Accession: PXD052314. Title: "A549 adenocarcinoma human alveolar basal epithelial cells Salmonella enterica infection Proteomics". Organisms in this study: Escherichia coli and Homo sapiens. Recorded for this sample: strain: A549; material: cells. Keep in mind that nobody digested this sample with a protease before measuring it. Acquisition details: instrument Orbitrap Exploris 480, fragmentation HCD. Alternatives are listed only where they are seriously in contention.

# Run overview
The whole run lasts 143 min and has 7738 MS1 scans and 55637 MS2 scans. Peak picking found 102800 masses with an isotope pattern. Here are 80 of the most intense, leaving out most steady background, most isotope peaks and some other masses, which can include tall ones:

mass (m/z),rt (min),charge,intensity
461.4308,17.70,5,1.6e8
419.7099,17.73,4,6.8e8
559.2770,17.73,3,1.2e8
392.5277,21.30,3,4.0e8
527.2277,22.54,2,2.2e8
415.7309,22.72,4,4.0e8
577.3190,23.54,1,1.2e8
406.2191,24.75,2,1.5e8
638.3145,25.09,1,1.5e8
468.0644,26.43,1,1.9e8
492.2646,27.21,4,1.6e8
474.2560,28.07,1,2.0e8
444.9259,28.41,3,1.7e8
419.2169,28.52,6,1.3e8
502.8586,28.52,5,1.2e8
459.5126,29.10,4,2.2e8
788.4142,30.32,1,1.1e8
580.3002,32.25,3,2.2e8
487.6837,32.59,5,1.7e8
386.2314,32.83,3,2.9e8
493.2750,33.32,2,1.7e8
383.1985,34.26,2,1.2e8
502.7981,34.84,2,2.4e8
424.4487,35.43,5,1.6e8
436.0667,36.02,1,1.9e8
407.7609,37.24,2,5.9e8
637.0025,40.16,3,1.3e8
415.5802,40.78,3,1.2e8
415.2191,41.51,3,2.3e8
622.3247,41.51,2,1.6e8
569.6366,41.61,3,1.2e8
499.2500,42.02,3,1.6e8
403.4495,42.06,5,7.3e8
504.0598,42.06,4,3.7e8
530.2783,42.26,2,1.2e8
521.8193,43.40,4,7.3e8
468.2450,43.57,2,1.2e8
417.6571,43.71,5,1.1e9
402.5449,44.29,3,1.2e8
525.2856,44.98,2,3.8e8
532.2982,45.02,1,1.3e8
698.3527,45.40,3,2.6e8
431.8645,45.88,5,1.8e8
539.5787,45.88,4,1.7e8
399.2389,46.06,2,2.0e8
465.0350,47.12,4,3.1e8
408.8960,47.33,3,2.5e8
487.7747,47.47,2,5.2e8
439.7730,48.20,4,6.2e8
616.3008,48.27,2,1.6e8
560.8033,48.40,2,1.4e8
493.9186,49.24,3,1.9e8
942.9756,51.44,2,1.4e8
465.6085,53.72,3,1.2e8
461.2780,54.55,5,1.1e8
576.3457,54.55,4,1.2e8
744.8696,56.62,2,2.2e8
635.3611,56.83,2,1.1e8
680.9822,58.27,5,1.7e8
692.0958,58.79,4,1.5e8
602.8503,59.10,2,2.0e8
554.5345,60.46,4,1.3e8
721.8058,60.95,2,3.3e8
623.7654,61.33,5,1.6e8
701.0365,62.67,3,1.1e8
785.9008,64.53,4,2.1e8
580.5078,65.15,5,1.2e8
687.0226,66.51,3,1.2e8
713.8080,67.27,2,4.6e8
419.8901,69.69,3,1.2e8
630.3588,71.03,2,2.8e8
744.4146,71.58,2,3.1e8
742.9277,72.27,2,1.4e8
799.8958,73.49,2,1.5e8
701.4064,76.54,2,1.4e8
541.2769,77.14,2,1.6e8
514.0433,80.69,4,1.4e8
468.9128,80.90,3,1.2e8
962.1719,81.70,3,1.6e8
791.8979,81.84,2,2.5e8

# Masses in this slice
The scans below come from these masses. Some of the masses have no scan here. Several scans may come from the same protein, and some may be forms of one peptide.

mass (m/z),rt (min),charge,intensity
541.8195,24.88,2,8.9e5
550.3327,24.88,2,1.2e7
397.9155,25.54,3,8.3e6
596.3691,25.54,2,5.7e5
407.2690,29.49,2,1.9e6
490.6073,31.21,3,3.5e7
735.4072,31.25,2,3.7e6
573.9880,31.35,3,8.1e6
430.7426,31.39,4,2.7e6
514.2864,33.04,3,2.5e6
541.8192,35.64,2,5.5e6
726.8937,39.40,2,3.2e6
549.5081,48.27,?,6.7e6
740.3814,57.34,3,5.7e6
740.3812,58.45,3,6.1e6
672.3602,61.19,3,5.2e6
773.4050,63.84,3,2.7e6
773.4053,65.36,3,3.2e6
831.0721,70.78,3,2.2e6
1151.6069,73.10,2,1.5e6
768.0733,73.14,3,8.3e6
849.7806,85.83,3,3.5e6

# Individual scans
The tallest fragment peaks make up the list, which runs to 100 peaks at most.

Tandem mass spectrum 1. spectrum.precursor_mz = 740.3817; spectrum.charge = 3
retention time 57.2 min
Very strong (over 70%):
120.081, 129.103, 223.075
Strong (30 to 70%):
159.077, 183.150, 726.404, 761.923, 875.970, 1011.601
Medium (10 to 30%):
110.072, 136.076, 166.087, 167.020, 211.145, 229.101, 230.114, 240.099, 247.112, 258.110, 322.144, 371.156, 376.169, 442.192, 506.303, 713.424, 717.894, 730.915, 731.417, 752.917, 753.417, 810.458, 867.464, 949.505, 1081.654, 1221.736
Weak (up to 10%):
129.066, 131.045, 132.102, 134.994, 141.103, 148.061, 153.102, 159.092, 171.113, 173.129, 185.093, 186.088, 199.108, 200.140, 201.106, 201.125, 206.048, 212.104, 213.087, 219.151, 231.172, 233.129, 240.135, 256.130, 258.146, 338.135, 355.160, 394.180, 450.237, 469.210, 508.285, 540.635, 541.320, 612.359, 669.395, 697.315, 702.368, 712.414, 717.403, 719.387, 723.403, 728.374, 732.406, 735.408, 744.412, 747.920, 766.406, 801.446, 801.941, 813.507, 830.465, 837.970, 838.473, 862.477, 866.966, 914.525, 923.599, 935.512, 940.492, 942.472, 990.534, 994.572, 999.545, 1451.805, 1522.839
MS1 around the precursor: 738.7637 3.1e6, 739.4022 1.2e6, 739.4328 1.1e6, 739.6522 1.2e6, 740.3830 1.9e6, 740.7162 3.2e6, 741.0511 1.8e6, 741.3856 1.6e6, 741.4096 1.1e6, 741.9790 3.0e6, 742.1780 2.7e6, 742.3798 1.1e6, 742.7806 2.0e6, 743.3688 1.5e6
Interpreted peaks: 120.081 (immonium F), 129.066 (internal-GA), 159.077 (y2-64), 173.129 (internal-IS-28), 185.093 (internal-PS), 186.088 (b2), 200.140 (internal-AK), 201.106 (internal-PM-28), 201.125 (internal-IS), 223.075 (y2), 229.101 (internal-PM), 247.112 (internal-VM(ox)), 256.130 (internal-SAP), 258.110 (internal-ADA), 258.146 (y3-64), 322.144 (y3), 355.160 (internal-ADAP), 371.156 (internal-PSAD), 376.169 (internal-PMF), 394.180 (internal-FVM(ox)), 442.192 (internal-PSADA), 469.210 (y4), 697.315 (y6), 717.403 (b15-18^2+), 717.894 (b15-17^2+), 726.404 (b15^2+), 752.917 (b16-18^2+), 753.417 (b16-17^2+), 761.923 (b16^2+), 801.446 (b17-18^2+), 801.941 (b17-17^2+), 810.458 (b17^2+), 866.966 (b18-18^2+), 867.464 (b18-17^2+), 875.970 (b18^2+), 940.492 (b19-18^2+), 949.505 (b19^2+), 990.534 (b20-17^2+), 1081.654 (b11), 1451.805 (b15), 1522.839 (b16)
Call: QGGAKRVIISAPSADAPMFVM(ox)G (confidence 90%)
Source protein: Glyceraldehyde-3-phosphate dehydrogenase (GAPDH, P04406)

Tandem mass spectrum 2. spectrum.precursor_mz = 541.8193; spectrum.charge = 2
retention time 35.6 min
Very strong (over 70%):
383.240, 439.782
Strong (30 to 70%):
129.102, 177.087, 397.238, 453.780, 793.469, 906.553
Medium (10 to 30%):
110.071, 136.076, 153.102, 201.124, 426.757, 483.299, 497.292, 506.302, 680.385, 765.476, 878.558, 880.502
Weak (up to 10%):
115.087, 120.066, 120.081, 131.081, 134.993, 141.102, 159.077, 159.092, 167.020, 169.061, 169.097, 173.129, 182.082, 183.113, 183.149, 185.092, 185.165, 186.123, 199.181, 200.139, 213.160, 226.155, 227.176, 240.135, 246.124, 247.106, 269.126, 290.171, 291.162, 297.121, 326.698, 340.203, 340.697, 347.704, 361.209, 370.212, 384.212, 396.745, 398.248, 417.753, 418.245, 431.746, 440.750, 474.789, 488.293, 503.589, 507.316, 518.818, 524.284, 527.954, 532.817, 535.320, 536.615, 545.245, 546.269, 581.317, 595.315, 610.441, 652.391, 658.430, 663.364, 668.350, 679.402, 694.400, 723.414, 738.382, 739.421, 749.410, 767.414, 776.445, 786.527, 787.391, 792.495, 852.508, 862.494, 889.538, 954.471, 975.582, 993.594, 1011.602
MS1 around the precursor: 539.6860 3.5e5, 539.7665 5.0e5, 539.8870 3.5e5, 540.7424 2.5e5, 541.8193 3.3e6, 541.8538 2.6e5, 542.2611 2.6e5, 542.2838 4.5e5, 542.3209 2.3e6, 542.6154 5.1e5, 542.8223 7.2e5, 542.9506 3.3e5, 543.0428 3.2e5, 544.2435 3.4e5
Interpreted peaks: 159.077 (y2-18), 169.061 (b2), 177.087 (y2), 269.126 (a4), 290.171 (y3), 291.162 (b6^2+), 297.121 (b4), 340.697 (b7^2+), 397.238 (b8^2+), 453.780 (b9^2+), 488.293 (b10-18^2+), 497.292 (b10^2+), 532.817 (parent-18^2+), 581.317 (b6), 652.391 (a7), 658.430 (y6), 663.364 (b7-17), 680.385 (b7), 765.476 (a8), 776.445 (b8-17), 786.527 (y7), 793.469 (b8), 878.558 (a9), 906.553 (b9), 975.582 (b10-18), 993.594 (b10)
Call: (pyro)-QGGAKRVIISA (confidence 99%)
Source protein: Glyceraldehyde-3-phosphate dehydrogenase (GAPDH, P04406)

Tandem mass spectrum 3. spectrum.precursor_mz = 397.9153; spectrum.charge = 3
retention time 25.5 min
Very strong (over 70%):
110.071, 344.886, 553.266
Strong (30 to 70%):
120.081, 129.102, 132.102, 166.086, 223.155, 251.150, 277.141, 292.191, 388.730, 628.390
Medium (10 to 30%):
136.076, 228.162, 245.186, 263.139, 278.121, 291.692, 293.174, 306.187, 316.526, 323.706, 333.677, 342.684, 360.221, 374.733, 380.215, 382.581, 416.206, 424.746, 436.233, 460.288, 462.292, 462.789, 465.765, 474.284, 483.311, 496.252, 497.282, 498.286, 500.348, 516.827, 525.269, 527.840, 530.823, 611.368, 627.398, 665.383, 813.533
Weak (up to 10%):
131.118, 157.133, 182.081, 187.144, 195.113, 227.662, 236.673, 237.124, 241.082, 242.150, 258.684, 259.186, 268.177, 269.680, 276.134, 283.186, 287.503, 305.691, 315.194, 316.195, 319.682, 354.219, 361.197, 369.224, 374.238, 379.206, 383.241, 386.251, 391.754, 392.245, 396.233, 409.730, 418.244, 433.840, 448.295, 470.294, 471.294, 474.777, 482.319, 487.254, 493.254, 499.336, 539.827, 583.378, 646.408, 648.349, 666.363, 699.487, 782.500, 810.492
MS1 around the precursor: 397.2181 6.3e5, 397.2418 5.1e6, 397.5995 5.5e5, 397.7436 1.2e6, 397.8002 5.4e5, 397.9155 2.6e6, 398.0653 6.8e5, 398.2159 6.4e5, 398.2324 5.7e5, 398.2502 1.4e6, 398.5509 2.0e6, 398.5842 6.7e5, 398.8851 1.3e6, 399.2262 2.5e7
Interpreted peaks: 110.071 (immonium H), 132.102 (y1), 223.155 (a2), 245.186 (y2), 251.150 (b2), 361.197 (b3-18), 379.206 (b3), 392.245 (parent-17^3+), 424.746 (b8^2+), 436.233 (b4), 462.789 (y9-17^2+), 465.765 (b9-17^2+), 471.294 (y9^2+), 474.284 (b9^2+), 493.254 (b5), 500.348 (y4), 527.840 (y10^2+), 530.823 (b10^2+), 699.487 (y6), 813.533 (y8)
Call: HLQGGAKRVII (confidence 99%)
Source protein: Glyceraldehyde-3-phosphate dehydrogenase (GAPDH, P04406)

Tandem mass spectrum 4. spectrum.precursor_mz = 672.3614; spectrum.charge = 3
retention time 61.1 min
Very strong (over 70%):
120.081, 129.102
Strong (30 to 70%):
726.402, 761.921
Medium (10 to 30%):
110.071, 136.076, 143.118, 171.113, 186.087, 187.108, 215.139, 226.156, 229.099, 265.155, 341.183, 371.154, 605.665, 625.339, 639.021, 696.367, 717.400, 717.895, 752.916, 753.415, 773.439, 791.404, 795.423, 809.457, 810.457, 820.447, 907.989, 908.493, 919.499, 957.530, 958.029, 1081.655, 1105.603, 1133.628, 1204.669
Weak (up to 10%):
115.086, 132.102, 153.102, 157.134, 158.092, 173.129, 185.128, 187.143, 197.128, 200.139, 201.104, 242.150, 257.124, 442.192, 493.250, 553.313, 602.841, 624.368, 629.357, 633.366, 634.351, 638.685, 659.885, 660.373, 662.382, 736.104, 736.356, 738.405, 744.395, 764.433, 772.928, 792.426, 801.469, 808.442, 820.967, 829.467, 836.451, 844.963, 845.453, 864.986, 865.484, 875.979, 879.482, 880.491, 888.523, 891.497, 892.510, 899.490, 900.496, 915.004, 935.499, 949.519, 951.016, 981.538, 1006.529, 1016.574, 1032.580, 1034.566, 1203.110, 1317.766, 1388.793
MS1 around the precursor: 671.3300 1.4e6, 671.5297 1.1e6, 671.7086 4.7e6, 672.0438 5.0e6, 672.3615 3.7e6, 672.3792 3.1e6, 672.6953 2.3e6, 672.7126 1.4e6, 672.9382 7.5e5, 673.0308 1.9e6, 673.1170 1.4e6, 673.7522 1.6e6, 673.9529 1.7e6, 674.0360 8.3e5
Against scan 1, the neutral mass is about 204.06 Da lighter. The peaks in common include that scan's b2, b11, b15^2+, b16^2+, b17^2+, b18^2+ and b19^2+. Shifted by that mass: scan 1's y4 to 265.155 (y2 here), y6 to 493.250 (y4 here).
Interpreted peaks: 120.081 (immonium F), 158.092 (a2), 186.087 (b2), 265.155 (y2), 371.154 (internal-PSAD), 442.192 (internal-PSADA), 493.250 (y4), 624.368 (b13-18^2+), 633.366 (b13^2+), 659.885 (b14-18^2+), 660.373 (b14-17^2+), 717.400 (b15-18^2+), 717.895 (b15-17^2+), 726.402 (b15^2+), 752.916 (b16-18^2+), 753.415 (b16-17^2+), 761.921 (b16^2+), 810.457 (b17^2+), 875.979 (b18^2+), 935.499 (y19-17^2+), 949.519 (b19^2+), 1081.655 (b11)
Call: QGGAKRVIISAPSADAPMFV (confidence 90%)
Source protein: Glyceraldehyde-3-phosphate dehydrogenase (GAPDH, P04406)

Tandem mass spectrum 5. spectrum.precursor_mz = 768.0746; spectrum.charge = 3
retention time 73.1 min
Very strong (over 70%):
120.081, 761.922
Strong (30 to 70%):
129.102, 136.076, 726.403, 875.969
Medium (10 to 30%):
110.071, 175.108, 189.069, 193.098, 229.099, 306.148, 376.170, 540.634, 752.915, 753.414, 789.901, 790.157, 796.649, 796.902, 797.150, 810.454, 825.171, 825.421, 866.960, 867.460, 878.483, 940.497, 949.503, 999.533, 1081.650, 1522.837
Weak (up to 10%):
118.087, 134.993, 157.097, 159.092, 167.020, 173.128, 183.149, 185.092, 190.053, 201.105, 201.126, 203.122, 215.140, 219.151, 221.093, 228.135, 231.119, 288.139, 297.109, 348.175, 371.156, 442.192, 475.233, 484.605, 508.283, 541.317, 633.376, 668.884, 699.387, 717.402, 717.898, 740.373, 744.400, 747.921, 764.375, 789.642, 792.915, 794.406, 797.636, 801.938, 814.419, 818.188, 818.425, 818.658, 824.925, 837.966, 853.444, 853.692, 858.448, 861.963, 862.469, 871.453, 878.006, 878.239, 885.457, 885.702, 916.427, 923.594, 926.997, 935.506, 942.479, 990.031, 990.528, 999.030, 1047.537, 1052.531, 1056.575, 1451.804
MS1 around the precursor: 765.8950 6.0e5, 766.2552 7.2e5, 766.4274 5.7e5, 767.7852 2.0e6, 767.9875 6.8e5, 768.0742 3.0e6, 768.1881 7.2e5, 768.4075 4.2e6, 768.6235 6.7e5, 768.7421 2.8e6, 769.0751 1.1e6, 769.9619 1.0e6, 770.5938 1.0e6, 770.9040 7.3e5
Relative to scan 4, this peptide measures about 287.14 Da heavier. Recurring here: scan 4's b11, b13^2+, b15^2+, b16^2+, b17^2+, b18^2+ and b19^2+.
Interpreted peaks: 118.087 (y1), 120.081 (immonium F), 157.097 (y2-18), 175.108 (y2), 185.092 (internal-PS), 189.069 (internal-MG), 201.105 (internal-PM-28), 229.099 (internal-PM), 288.139 (y3-18), 306.148 (y3), 371.156 (internal-PSAD), 376.170 (internal-PMF), 442.192 (internal-PSADA), 633.376 (b13^2+), 668.884 (b14^2+), 717.402 (b15-18^2+), 717.898 (b15-17^2+), 726.403 (b15^2+), 752.915 (b16-18^2+), 753.414 (b16-17^2+), 761.922 (b16^2+), 801.938 (b17-17^2+), 810.454 (b17^2+), 866.960 (b18-18^2+), 867.460 (b18-17^2+), 875.969 (b18^2+), 940.497 (b19-18^2+), 949.503 (b19^2+), 990.031 (b20-18^2+), 990.528 (b20-17^2+), 999.030 (b20^2+), 999.533 (b20^2+ isotope), 1081.650 (b11), 1451.804 (b15), 1522.837 (b16)
Call: QGGAKRVIISAPSADAPMFVMGV (confidence 99%)
Source protein: Glyceraldehyde-3-phosphate dehydrogenase (GAPDH, P04406)

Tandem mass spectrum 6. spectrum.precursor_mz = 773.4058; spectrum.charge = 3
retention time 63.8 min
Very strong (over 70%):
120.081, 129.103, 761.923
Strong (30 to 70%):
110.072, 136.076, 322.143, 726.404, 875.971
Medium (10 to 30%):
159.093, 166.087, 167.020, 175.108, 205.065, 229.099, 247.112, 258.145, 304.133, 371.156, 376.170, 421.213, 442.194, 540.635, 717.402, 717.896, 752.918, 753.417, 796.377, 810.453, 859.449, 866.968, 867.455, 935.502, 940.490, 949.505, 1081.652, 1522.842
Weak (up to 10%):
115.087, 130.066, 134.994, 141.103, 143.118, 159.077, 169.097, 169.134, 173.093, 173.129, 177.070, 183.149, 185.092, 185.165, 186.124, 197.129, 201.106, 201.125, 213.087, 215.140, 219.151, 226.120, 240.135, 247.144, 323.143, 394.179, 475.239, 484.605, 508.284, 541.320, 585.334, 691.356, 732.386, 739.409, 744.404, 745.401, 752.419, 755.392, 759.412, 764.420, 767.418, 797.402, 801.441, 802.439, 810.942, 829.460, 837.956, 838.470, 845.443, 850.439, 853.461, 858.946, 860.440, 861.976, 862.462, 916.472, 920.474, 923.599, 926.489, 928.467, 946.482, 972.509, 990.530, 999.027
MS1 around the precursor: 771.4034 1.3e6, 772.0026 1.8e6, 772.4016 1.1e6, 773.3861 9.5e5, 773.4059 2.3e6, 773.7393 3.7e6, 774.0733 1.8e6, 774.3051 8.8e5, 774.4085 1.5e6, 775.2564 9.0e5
Relative to scan 5, this peptide measures about 15.99 Da heavier. The peaks in common include scan 5's b15^2+, b16, b16^2+, b17^2+, b18^2+, b19^2+, b20^2+ and y2. Moved by the same mass: that scan's y3 to 322.143.
Interpreted peaks: 120.081 (immonium F), 141.103 (internal-AP-28), 159.077 (internal-SA), 169.097 (internal-AP), 173.129 (internal-IS-28), 175.108 (y2), 177.070 (internal-M(ox)G-28), 185.092 (internal-PS), 201.106 (internal-PM-28), 201.125 (internal-IS), 205.065 (internal-M(ox)G), 219.151 (internal-FV-28), 229.099 (internal-PM), 247.112 (internal-VM(ox)), 247.144 (internal-FV), 258.145 (y3-64), 304.133 (y3-18), 322.143 (y3), 371.156 (internal-PSAD), 376.170 (internal-PMF), 394.179 (internal-FVM(ox)), 421.213 (y4), 442.194 (internal-PSADA), 475.239 (internal-PMFV), 717.402 (b15-18^2+), 717.896 (b15-17^2+), 726.404 (b15^2+), 752.918 (b16-18^2+), 753.417 (b16-17^2+), 761.923 (b16^2+), 796.377 (y7), 801.441 (b17-18^2+), 810.453 (b17^2+), 866.968 (b18-18^2+), 867.455 (b18-17^2+), 875.971 (b18^2+), 940.490 (b19-18^2+), 949.505 (b19^2+), 990.530 (b20-17^2+), 999.027 (b20^2+), 1081.652 (b11), 1522.842 (b16)
Call: QGGAKRVIISAPSADAPMFVM(ox)GV (confidence 90%)
Source protein: Glyceraldehyde-3-phosphate dehydrogenase (GAPDH, P04406)

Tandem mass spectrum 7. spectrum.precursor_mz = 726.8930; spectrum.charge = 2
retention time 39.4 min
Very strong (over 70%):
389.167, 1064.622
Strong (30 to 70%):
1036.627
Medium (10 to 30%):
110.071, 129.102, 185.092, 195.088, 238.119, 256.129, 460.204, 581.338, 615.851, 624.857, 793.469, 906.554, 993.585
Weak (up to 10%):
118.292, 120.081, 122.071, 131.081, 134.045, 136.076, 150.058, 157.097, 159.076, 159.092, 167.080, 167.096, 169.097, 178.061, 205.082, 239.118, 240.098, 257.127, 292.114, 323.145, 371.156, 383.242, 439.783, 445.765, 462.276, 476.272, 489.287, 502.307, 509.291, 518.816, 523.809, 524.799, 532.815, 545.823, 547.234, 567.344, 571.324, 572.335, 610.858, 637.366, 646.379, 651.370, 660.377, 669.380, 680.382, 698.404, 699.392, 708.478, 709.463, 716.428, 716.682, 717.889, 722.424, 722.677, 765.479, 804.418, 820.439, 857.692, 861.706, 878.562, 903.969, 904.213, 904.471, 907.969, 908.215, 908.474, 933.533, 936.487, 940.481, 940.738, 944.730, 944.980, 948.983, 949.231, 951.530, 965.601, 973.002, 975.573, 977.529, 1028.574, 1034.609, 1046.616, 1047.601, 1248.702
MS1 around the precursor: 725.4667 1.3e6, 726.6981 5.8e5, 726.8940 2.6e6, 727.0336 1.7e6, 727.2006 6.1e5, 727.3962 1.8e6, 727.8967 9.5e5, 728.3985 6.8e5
Relative to scan 2, the neutral mass is about 370.15 Da heavier. The peaks in common include scan 2's b7, b8, b9 and b10. Shifted by that mass: scan 2's y2 to 547.234 (y6 here), y6 to 1028.574 (y10 here).
Interpreted peaks: 131.081 (internal-SA-28), 134.045 (y1), 157.097 (internal-PS-28), 159.076 (internal-SA), 167.080 (internal-PS-18), 169.097 (internal-AP), 185.092 (internal-PS), 205.082 (y2), 238.119 (internal-SAP-18), 256.129 (internal-SAP), 292.114 (y3), 371.156 (y4-18), 389.167 (y4), 460.204 (y5), 523.809 (b11-18^2+), 532.815 (b11^2+), 547.234 (y6), 572.335 (b12-18^2+), 581.338 (b12^2+), 615.851 (b13-18^2+), 624.857 (b13^2+), 651.370 (b14-18^2+), 660.377 (b14^2+), 680.382 (b7), 717.889 (parent-18^2+), 765.479 (a8), 793.469 (b8), 878.562 (a9), 906.554 (b9), 975.573 (b10-18), 993.585 (b10), 1028.574 (y10), 1036.627 (a11), 1046.616 (b11-18), 1047.601 (b11-17), 1064.622 (b11), 1248.702 (b13)
Call: (pyro)-QGGAKRVIISAPSAD (confidence 99%)
Source protein: Glyceraldehyde-3-phosphate dehydrogenase (GAPDH, P04406)

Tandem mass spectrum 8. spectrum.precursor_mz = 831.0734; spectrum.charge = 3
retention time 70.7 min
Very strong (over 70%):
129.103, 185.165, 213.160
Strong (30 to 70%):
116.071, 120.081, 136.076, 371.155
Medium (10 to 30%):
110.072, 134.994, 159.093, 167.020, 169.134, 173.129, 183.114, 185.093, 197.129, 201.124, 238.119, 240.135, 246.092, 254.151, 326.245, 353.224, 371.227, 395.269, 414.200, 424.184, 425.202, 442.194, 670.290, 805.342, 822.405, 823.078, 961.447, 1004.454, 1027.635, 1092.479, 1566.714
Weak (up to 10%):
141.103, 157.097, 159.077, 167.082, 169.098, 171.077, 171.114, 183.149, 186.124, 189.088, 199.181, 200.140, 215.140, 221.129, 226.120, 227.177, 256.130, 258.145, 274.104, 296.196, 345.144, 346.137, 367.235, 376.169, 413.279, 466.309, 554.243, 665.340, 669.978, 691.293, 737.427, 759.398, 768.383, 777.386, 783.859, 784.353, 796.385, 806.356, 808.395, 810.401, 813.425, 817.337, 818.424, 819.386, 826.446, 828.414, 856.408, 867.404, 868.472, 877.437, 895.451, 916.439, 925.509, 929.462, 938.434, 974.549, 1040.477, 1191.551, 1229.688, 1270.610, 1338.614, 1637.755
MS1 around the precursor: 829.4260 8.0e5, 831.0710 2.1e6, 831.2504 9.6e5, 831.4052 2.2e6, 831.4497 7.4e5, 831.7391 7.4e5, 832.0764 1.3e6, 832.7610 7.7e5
Interpreted peaks: 110.072 (immonium H), 120.081 (immonium F), 136.076 (immonium Y), 185.165 (a2), 213.160 (b2), 238.119 (internal-SAP-18), 256.130 (internal-SAP), 274.104 (internal-SAD), 326.245 (b3), 345.144 (internal-SADA), 371.155 (internal-PSAD), 376.169 (internal-PMF), 395.269 (b4-18), 413.279 (b4), 425.202 (y3), 442.194 (internal-PSADA), 466.309 (b5-18), 554.243 (y4), 691.293 (y5), 783.859 (y13^2+), 805.342 (y6), 819.386 (y14^2+), 925.509 (b10), 961.447 (y8), 1004.454 (y18^2+), 1092.479 (y9), 1191.551 (y10), 1338.614 (y11), 1566.714 (y13), 1637.755 (y14)
Call: VIISAPSADAPMFVMGVNHEKYD (confidence 99%)
Source protein: Glyceraldehyde-3-phosphate dehydrogenase (GAPDH, P04406)

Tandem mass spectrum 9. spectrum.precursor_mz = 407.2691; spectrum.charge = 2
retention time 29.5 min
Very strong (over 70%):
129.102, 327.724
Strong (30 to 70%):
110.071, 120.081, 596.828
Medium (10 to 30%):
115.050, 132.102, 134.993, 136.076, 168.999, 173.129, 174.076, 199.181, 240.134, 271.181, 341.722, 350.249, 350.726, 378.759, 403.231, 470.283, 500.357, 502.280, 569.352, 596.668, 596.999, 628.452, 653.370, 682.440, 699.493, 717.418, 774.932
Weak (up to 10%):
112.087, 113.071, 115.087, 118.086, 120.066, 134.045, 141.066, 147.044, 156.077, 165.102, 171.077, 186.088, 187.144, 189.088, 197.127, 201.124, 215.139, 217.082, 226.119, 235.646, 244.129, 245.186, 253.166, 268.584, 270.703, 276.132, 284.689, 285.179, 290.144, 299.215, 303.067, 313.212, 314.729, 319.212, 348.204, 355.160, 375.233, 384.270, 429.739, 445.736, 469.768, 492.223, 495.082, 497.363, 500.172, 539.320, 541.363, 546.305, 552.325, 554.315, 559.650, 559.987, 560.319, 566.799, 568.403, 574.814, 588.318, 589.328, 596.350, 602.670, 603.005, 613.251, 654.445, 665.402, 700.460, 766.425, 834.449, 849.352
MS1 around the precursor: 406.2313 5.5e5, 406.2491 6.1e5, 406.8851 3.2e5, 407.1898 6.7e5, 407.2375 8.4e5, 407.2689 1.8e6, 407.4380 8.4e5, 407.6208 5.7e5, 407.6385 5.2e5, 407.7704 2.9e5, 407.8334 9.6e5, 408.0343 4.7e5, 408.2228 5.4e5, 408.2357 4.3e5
Relative to scan 3, the neutral mass is about 378.20 Da lighter. The peaks in common include scan 3's y1, y2, y4 and y6. Shifted by that mass, divided by the ion's charge: that scan's b5 to 115.050 (b2 here), b8^2+ to 235.646 (b5^2+ here), b9^2+ to 285.179 (b6^2+ here), b10^2+ to 341.722 (b7^2+ here).
Interpreted peaks: 112.087 (immonium R-17), 115.050 (b2), 132.102 (y1), 186.088 (b3), 235.646 (b5^2+), 245.186 (y2), 285.179 (b6^2+), 314.729 (y5^2+), 341.722 (b7^2+), 350.249 (y6^2+), 378.759 (y7^2+), 470.283 (b5), 500.357 (y4), 552.325 (b6-17), 569.352 (b6), 628.452 (y5), 654.445 (a7), 682.440 (b7), 699.493 (y6)
Call: GGAKRVII (confidence 99%)
Source protein: Glyceraldehyde-3-phosphate dehydrogenase (GAPDH, P04406)

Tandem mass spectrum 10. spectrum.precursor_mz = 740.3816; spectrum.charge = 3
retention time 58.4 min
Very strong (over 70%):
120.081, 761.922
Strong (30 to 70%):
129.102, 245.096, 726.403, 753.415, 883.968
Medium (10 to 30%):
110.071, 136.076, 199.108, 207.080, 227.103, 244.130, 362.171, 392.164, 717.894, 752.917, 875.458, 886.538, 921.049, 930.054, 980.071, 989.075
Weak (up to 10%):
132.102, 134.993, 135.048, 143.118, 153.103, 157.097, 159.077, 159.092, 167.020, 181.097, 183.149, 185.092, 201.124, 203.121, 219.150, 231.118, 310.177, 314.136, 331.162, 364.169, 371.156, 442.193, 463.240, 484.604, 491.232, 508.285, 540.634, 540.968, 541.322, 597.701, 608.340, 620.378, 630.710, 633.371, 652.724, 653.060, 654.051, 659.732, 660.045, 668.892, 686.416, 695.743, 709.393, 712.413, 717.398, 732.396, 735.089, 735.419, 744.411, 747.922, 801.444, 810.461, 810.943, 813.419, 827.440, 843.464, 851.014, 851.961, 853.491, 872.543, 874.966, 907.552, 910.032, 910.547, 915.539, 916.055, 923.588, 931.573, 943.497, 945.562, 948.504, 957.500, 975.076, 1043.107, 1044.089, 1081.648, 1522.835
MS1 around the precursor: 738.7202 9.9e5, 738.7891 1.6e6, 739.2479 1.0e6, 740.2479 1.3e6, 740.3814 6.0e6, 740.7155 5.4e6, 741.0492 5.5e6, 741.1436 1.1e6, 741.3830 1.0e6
The same precursor as scan 1. A modification may sit on another residue here, which would move the fragments between the two sites. Recurring here: scan 1's b11, b15^2+, b16 and b16^2+.
Interpreted peaks: 120.081 (immonium F), 207.080 (y2), 371.156 (internal-PSAD), 392.164 (internal-PM(ox)F), 442.193 (internal-PSADA), 491.232 (internal-PM(ox)FV), 633.371 (b13^2+), 668.892 (b14^2+), 717.398 (b15-18^2+), 717.894 (b15-17^2+), 726.403 (b15^2+), 752.917 (b16-18^2+), 753.415 (b16-17^2+), 761.922 (b16^2+), 801.444 (b17-18^2+), 874.966 (b18-18^2+), 875.458 (b18-17^2+), 883.968 (b18^2+), 923.588 (b9), 957.500 (b19^2+), 1081.648 (b11), 1522.835 (b16)
Call: QGGAKRVIISAPSADAPM(ox)FVMG (confidence 90%)
Source protein: Glyceraldehyde-3-phosphate dehydrogenase (GAPDH, P04406)

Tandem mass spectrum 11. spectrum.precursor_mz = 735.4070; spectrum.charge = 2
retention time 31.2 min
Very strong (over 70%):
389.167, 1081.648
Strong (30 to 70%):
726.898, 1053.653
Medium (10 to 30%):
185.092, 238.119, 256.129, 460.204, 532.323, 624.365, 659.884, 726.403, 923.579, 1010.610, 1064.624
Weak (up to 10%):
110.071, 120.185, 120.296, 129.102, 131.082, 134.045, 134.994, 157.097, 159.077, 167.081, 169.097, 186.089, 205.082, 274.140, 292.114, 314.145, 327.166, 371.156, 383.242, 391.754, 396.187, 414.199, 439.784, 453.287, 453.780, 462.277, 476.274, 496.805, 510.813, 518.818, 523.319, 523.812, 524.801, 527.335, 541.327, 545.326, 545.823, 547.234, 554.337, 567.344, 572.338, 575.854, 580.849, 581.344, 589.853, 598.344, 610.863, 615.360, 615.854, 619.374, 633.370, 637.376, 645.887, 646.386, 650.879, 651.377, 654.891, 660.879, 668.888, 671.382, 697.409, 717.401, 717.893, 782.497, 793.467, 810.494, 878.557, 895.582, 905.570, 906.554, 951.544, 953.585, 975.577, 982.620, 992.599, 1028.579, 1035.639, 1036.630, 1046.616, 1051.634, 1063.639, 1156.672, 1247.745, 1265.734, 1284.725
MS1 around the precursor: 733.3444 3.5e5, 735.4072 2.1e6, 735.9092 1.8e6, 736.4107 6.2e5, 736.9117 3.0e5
Relative to scan 7, this peptide measures about 17.03 Da heavier. Shared peaks include that scan's y1, y2, y3, y4, y5, y6 and y10. Moved by the same mass: scan 7's b7 to 697.409, b8 to 810.494, b9 to 923.579, b10 to 1010.610, b11 to 1081.648.
Interpreted peaks: 131.082 (internal-SA-28), 134.045 (y1), 157.097 (internal-PS-28), 159.077 (internal-SA), 167.081 (internal-PS-18), 169.097 (internal-AP), 185.092 (internal-PS), 186.089 (b2), 205.082 (y2), 238.119 (internal-SAP-18), 256.129 (internal-SAP), 292.114 (y3), 314.145 (b4), 327.166 (internal-APSA), 371.156 (y4-18), 389.167 (y4), 453.287 (b9-18^2+), 453.780 (b9-17^2+), 460.204 (y5), 496.805 (b10-18^2+), 532.323 (b11-18^2+), 541.327 (b11^2+), 547.234 (y6), 580.849 (b12-18^2+), 581.344 (b12-17^2+), 589.853 (b12^2+), 598.344 (b6), 624.365 (b13-18^2+), 633.370 (b13^2+), 659.884 (b14-18^2+), 668.888 (b14^2+), 671.382 (y14^2+), 697.409 (b7), 726.403 (parent-18^2+), 726.898 (parent-17^2+), 782.497 (a8), 793.467 (b8-17), 810.494 (b8), 895.582 (a9), 905.570 (b9-18), 906.554 (b9-17), 923.579 (b9), 982.620 (a10), 992.599 (b10-18), 1010.610 (b10), 1028.579 (y10), 1053.653 (a11), 1063.639 (b11-18), 1064.624 (b11-17), 1081.648 (b11), 1156.672 (y11), 1265.734 (b13), 1284.725 (y13)
Call: QGGAKRVIISAPSAD (confidence 99%)
Source protein: Glyceraldehyde-3-phosphate dehydrogenase (GAPDH, P04406)

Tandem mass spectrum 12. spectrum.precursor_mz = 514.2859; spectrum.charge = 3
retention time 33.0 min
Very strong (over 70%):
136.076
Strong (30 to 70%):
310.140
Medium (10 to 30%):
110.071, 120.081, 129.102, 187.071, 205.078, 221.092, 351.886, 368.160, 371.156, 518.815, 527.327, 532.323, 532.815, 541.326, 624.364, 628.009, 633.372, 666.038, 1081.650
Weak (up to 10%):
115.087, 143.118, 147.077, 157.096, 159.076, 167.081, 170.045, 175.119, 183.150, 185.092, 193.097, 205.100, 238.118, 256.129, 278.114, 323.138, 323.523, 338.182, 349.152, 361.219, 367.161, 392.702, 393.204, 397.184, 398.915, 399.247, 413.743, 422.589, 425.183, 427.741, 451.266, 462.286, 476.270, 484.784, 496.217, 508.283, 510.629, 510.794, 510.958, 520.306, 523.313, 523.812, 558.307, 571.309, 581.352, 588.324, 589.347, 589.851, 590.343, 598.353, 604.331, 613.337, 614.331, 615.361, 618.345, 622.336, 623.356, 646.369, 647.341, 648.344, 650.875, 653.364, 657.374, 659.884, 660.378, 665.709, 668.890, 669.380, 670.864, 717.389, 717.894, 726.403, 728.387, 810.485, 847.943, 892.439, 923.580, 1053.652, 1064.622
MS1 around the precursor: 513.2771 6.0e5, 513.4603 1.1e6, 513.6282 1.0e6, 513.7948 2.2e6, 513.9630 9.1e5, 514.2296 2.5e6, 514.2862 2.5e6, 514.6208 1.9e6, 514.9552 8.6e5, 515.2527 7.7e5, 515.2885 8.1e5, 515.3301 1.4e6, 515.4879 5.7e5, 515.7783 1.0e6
Relative to scan 11, the neutral mass is about 71.04 Da heavier. Recurring here: that scan's b6, b8, b9, b11, b11^2+, b12^2+, b13^2+ and b14^2+. Moved by the same mass: scan 11's y1 to 205.078 (y2 here).
Interpreted peaks: 187.071 (y2-18), 205.078 (y2), 238.118 (internal-SAP-18), 256.129 (internal-SAP), 371.156 (internal-PSAD), 462.286 (b9^2+), 508.283 (parent-18^3+), 532.323 (b11-18^2+), 532.815 (b11-17^2+), 541.326 (b11^2+), 581.352 (b12-17^2+), 589.851 (b12^2+), 598.353 (b6), 624.364 (b13-18^2+), 633.372 (b13^2+), 659.884 (b14-18^2+), 660.378 (b14-17^2+), 668.890 (b14^2+), 669.380 (y14-18^2+), 717.389 (b15-18^2+), 717.894 (b15-17^2+), 726.403 (b15^2+), 810.485 (b8), 923.580 (b9), 1053.652 (a11), 1064.622 (b11-17), 1081.650 (b11)
Call: QGGAKRVIISAPSADA (confidence 99%)
Source protein: Glyceraldehyde-3-phosphate dehydrogenase (GAPDH, P04406)

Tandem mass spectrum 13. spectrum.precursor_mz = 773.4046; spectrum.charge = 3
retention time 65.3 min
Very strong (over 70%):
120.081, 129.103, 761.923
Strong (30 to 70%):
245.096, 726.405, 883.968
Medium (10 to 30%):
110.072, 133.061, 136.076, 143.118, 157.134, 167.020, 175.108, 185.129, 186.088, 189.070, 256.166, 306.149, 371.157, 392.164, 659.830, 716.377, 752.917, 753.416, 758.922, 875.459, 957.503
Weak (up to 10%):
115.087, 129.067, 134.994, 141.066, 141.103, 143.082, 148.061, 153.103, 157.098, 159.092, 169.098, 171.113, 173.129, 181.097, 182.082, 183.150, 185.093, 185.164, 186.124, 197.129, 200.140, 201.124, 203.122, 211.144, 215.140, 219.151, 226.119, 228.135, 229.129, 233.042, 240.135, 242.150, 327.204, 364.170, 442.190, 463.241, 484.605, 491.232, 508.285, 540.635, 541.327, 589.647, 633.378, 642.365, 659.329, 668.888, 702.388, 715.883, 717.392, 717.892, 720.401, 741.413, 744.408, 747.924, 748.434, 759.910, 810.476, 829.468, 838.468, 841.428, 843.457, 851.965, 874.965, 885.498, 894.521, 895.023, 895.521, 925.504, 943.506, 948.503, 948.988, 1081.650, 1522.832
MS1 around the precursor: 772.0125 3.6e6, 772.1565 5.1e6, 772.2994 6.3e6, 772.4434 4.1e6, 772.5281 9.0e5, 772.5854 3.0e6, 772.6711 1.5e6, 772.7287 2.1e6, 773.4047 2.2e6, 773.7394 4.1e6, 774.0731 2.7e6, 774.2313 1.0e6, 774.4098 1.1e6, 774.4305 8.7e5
The same precursor as scan 6, but 2 min later. A modification may sit on another residue here, which would move the fragments between the two sites. Recurring here: that scan's b11, b15^2+, b16, b16^2+ and y2.
Interpreted peaks: 120.081 (immonium F), 157.098 (y2-18), 175.108 (y2), 186.088 (b2), 306.149 (y3), 371.157 (internal-PSAD), 392.164 (internal-PM(ox)F), 491.232 (internal-PM(ox)FV), 541.327 (b11^2+), 633.378 (b13^2+), 668.888 (b14^2+), 717.392 (b15-18^2+), 717.892 (b15-17^2+), 726.405 (b15^2+), 752.917 (b16-18^2+), 753.416 (b16-17^2+), 761.923 (b16^2+), 874.965 (b18-18^2+), 875.459 (b18-17^2+), 883.968 (b18^2+), 948.503 (b19-18^2+), 948.988 (b19-17^2+), 957.503 (b19^2+), 1081.650 (b11), 1522.832 (b16)
Call: QGGAKRVIISAPSADAPM(ox)FVMGV (confidence 90%)
Source protein: Glyceraldehyde-3-phosphate dehydrogenase (GAPDH, P04406)

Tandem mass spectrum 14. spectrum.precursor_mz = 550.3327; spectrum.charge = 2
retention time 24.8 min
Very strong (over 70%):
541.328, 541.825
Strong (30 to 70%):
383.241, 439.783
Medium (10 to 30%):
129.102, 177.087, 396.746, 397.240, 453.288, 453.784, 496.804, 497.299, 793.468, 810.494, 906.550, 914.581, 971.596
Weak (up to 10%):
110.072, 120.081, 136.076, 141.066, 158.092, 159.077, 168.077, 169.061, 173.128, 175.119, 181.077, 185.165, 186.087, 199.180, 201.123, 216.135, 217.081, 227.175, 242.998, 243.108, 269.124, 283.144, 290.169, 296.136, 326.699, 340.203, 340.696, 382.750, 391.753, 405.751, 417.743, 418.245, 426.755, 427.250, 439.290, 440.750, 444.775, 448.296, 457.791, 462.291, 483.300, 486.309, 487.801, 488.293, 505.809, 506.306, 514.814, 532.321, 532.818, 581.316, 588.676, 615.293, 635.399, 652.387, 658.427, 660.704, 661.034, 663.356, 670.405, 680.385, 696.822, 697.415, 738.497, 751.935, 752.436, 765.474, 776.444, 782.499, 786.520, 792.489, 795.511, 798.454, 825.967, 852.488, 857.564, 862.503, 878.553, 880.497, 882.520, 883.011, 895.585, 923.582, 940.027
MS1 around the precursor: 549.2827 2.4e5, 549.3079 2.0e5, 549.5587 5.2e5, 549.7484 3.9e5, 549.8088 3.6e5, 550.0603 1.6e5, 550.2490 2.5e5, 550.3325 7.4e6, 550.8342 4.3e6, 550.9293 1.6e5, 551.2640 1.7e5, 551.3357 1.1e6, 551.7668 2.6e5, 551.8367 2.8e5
Against scan 2, this peptide measures about 17.03 Da heavier. Recurring here: scan 2's y2, y3, y6 and y7. Shifted by that mass, divided by the ion's charge: scan 2's b2 to 186.087, b7 to 697.415, b8 to 810.494, b8^2+ to 405.751, b9 to 923.582.
Interpreted peaks: 158.092 (a2), 159.077 (y2-18), 168.077 (b2-18), 169.061 (b2-17), 173.128 (internal-IS-28), 177.087 (y2), 186.087 (b2), 199.180 (internal-II-28), 201.123 (internal-IS), 227.175 (internal-II), 243.108 (b3), 290.169 (y3), 296.136 (b4-18), 340.203 (b7-18^2+), 340.696 (b7-17^2+), 396.746 (b8-18^2+), 397.240 (b8-17^2+), 405.751 (b8^2+), 453.288 (b9-18^2+), 453.784 (b9-17^2+), 457.791 (y9^2+), 462.291 (b9^2+), 486.309 (y10^2+), 496.804 (b10-18^2+), 497.299 (b10-17^2+), 505.809 (b10^2+), 506.306 (b10^2+ isotope), 541.328 (parent-18^2+), 541.825 (parent-17^2+), 581.316 (b6-17), 658.427 (y6), 680.385 (b7-17), 697.415 (b7), 782.499 (a8), 786.520 (y7), 792.489 (b8-18), 793.468 (b8-17), 810.494 (b8), 857.564 (y8), 895.585 (a9), 906.550 (b9-17), 914.581 (y9), 923.582 (b9), 971.596 (y10)
Call: QGGAKRVIISA (confidence 99%)
Source protein: Glyceraldehyde-3-phosphate dehydrogenase (GAPDH, P04406)

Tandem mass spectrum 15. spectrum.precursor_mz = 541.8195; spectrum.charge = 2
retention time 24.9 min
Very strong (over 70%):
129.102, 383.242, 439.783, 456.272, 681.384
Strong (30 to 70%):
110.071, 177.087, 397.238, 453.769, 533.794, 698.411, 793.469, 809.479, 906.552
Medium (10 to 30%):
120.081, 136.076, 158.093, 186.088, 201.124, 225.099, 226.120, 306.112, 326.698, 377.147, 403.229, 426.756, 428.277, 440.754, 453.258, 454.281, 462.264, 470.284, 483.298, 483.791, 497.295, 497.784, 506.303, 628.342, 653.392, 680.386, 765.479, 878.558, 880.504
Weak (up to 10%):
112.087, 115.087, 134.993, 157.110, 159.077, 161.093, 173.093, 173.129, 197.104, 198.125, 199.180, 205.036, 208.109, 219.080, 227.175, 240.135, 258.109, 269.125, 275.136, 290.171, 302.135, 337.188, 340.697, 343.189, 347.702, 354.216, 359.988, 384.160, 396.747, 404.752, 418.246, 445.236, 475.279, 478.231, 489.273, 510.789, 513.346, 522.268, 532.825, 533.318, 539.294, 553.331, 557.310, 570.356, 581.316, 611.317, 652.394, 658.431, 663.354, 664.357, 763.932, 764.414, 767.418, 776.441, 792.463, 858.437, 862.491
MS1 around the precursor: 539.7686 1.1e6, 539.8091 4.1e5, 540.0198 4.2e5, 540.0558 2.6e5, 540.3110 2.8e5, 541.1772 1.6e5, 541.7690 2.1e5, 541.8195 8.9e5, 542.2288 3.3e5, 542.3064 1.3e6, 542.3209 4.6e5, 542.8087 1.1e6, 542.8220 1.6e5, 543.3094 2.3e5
Same precursor as scan 2, but 11 min earlier. Shared peaks include that scan's b7^2+, b8, b8^2+, b9, b10^2+, y2, y3 and y6.
Interpreted peaks: 112.087 (immonium R-17), 159.077 (y2-18), 177.087 (y2), 290.171 (y3), 340.697 (b7^2+), 397.238 (b8^2+), 497.295 (b10^2+), 581.316 (b6), 652.394 (a7), 658.431 (y6), 663.354 (b7-17), 680.386 (b7), 765.479 (a8), 776.441 (b8-17), 793.469 (b8), 878.558 (a9), 906.552 (b9)
Call: (pyro)-QGGAKRVIISA (confidence 95%)
Source protein: Glyceraldehyde-3-phosphate dehydrogenase (GAPDH, P04406)
Likely co-fragmented peptide: RWLPQKNAA [z=2] - 161.093 (y2), 275.136 (y3), 343.189 (b2), 403.229 (y4), 456.272 (b3), 628.342 (y6), 681.384 (b5), 809.479 (b6)

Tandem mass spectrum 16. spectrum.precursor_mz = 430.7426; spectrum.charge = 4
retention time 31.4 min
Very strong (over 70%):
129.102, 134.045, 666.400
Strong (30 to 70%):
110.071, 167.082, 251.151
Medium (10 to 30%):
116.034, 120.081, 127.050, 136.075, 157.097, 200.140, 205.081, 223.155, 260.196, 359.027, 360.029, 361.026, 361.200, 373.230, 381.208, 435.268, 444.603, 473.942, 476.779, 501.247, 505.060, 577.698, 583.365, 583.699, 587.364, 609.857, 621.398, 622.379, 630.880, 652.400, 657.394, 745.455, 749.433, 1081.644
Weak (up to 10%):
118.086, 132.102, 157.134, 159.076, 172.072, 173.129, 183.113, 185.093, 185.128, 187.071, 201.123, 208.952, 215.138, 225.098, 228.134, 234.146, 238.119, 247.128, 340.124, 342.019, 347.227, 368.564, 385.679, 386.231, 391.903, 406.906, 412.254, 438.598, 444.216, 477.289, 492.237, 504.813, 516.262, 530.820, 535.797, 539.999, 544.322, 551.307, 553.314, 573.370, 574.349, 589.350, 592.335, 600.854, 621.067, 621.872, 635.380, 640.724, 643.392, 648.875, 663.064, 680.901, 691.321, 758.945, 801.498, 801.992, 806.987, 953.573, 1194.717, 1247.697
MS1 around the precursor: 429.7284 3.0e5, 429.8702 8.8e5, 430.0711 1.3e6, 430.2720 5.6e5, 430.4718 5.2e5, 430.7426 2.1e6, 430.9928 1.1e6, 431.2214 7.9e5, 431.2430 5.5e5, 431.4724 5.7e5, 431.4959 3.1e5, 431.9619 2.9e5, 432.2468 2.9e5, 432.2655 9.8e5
Against scan 11, this peptide measures about 250.14 Da heavier. The peaks in common include scan 11's y1 and y2. Shifted by that mass, divided by the ion's charge: that scan's b11^2+ to 666.400 (b13^2+ here).
Interpreted peaks: 110.071 (immonium H), 116.034 (y1-18), 134.045 (y1), 187.071 (y2-18), 205.081 (y2), 223.155 (a2), 247.128 (b5^2+), 251.151 (b2), 361.200 (b3-18), 386.231 (y11^3+), 444.603 (b13^3+), 530.820 (b10^2+), 587.364 (b11^2+), 621.872 (b12-18^2+), 622.379 (b12-18^2+ isotope), 630.880 (b12^2+), 657.394 (b13-18^2+), 666.400 (b13^2+), 749.433 (b15-18^2+)
Call: HLQGGAKRVIISAPSAD (confidence 99%)
Source protein: Glyceraldehyde-3-phosphate dehydrogenase (GAPDH, P04406)

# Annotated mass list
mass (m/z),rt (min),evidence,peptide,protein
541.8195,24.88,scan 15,(pyro)-QGGAKRVIISA,GAPDH
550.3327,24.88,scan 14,QGGAKRVIISA,GAPDH
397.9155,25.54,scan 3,HLQGGAKRVII,GAPDH
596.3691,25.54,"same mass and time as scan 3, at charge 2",HLQGGAKRVII,GAPDH
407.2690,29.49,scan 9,GGAKRVII,GAPDH
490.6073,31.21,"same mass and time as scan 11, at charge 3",QGGAKRVIISAPSAD,GAPDH
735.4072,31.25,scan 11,QGGAKRVIISAPSAD,GAPDH
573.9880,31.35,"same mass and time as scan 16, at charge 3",HLQGGAKRVIISAPSAD,GAPDH
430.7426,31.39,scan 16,HLQGGAKRVIISAPSAD,GAPDH
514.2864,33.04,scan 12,QGGAKRVIISAPSADA,GAPDH
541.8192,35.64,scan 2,(pyro)-QGGAKRVIISA,GAPDH
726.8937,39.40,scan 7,(pyro)-QGGAKRVIISAPSAD,GAPDH
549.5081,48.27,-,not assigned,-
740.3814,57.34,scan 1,QGGAKRVIISAPSADAPMFVM(ox)G,GAPDH
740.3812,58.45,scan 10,QGGAKRVIISAPSADAPM(ox)FVMG,GAPDH
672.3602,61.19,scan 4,QGGAKRVIISAPSADAPMFV,GAPDH
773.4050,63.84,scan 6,QGGAKRVIISAPSADAPMFVM(ox)GV,GAPDH
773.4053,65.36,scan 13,QGGAKRVIISAPSADAPM(ox)FVMGV,GAPDH
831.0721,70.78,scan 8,VIISAPSADAPMFVMGVNHEKYD,GAPDH
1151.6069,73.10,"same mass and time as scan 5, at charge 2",QGGAKRVIISAPSADAPMFVMGV,GAPDH
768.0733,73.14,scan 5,QGGAKRVIISAPSADAPMFVMGV,GAPDH
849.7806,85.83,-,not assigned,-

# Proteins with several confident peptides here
- Scans 1, 2, 3, 4, 5, 6, 7, 8, 9, 10, 11, 12, 13, 14, 15 and 16: 10 peptides of Glyceraldehyde-3-phosphate dehydrogenase (GAPDH, P04406). These scans cover residues 111-141 of its 335 residues.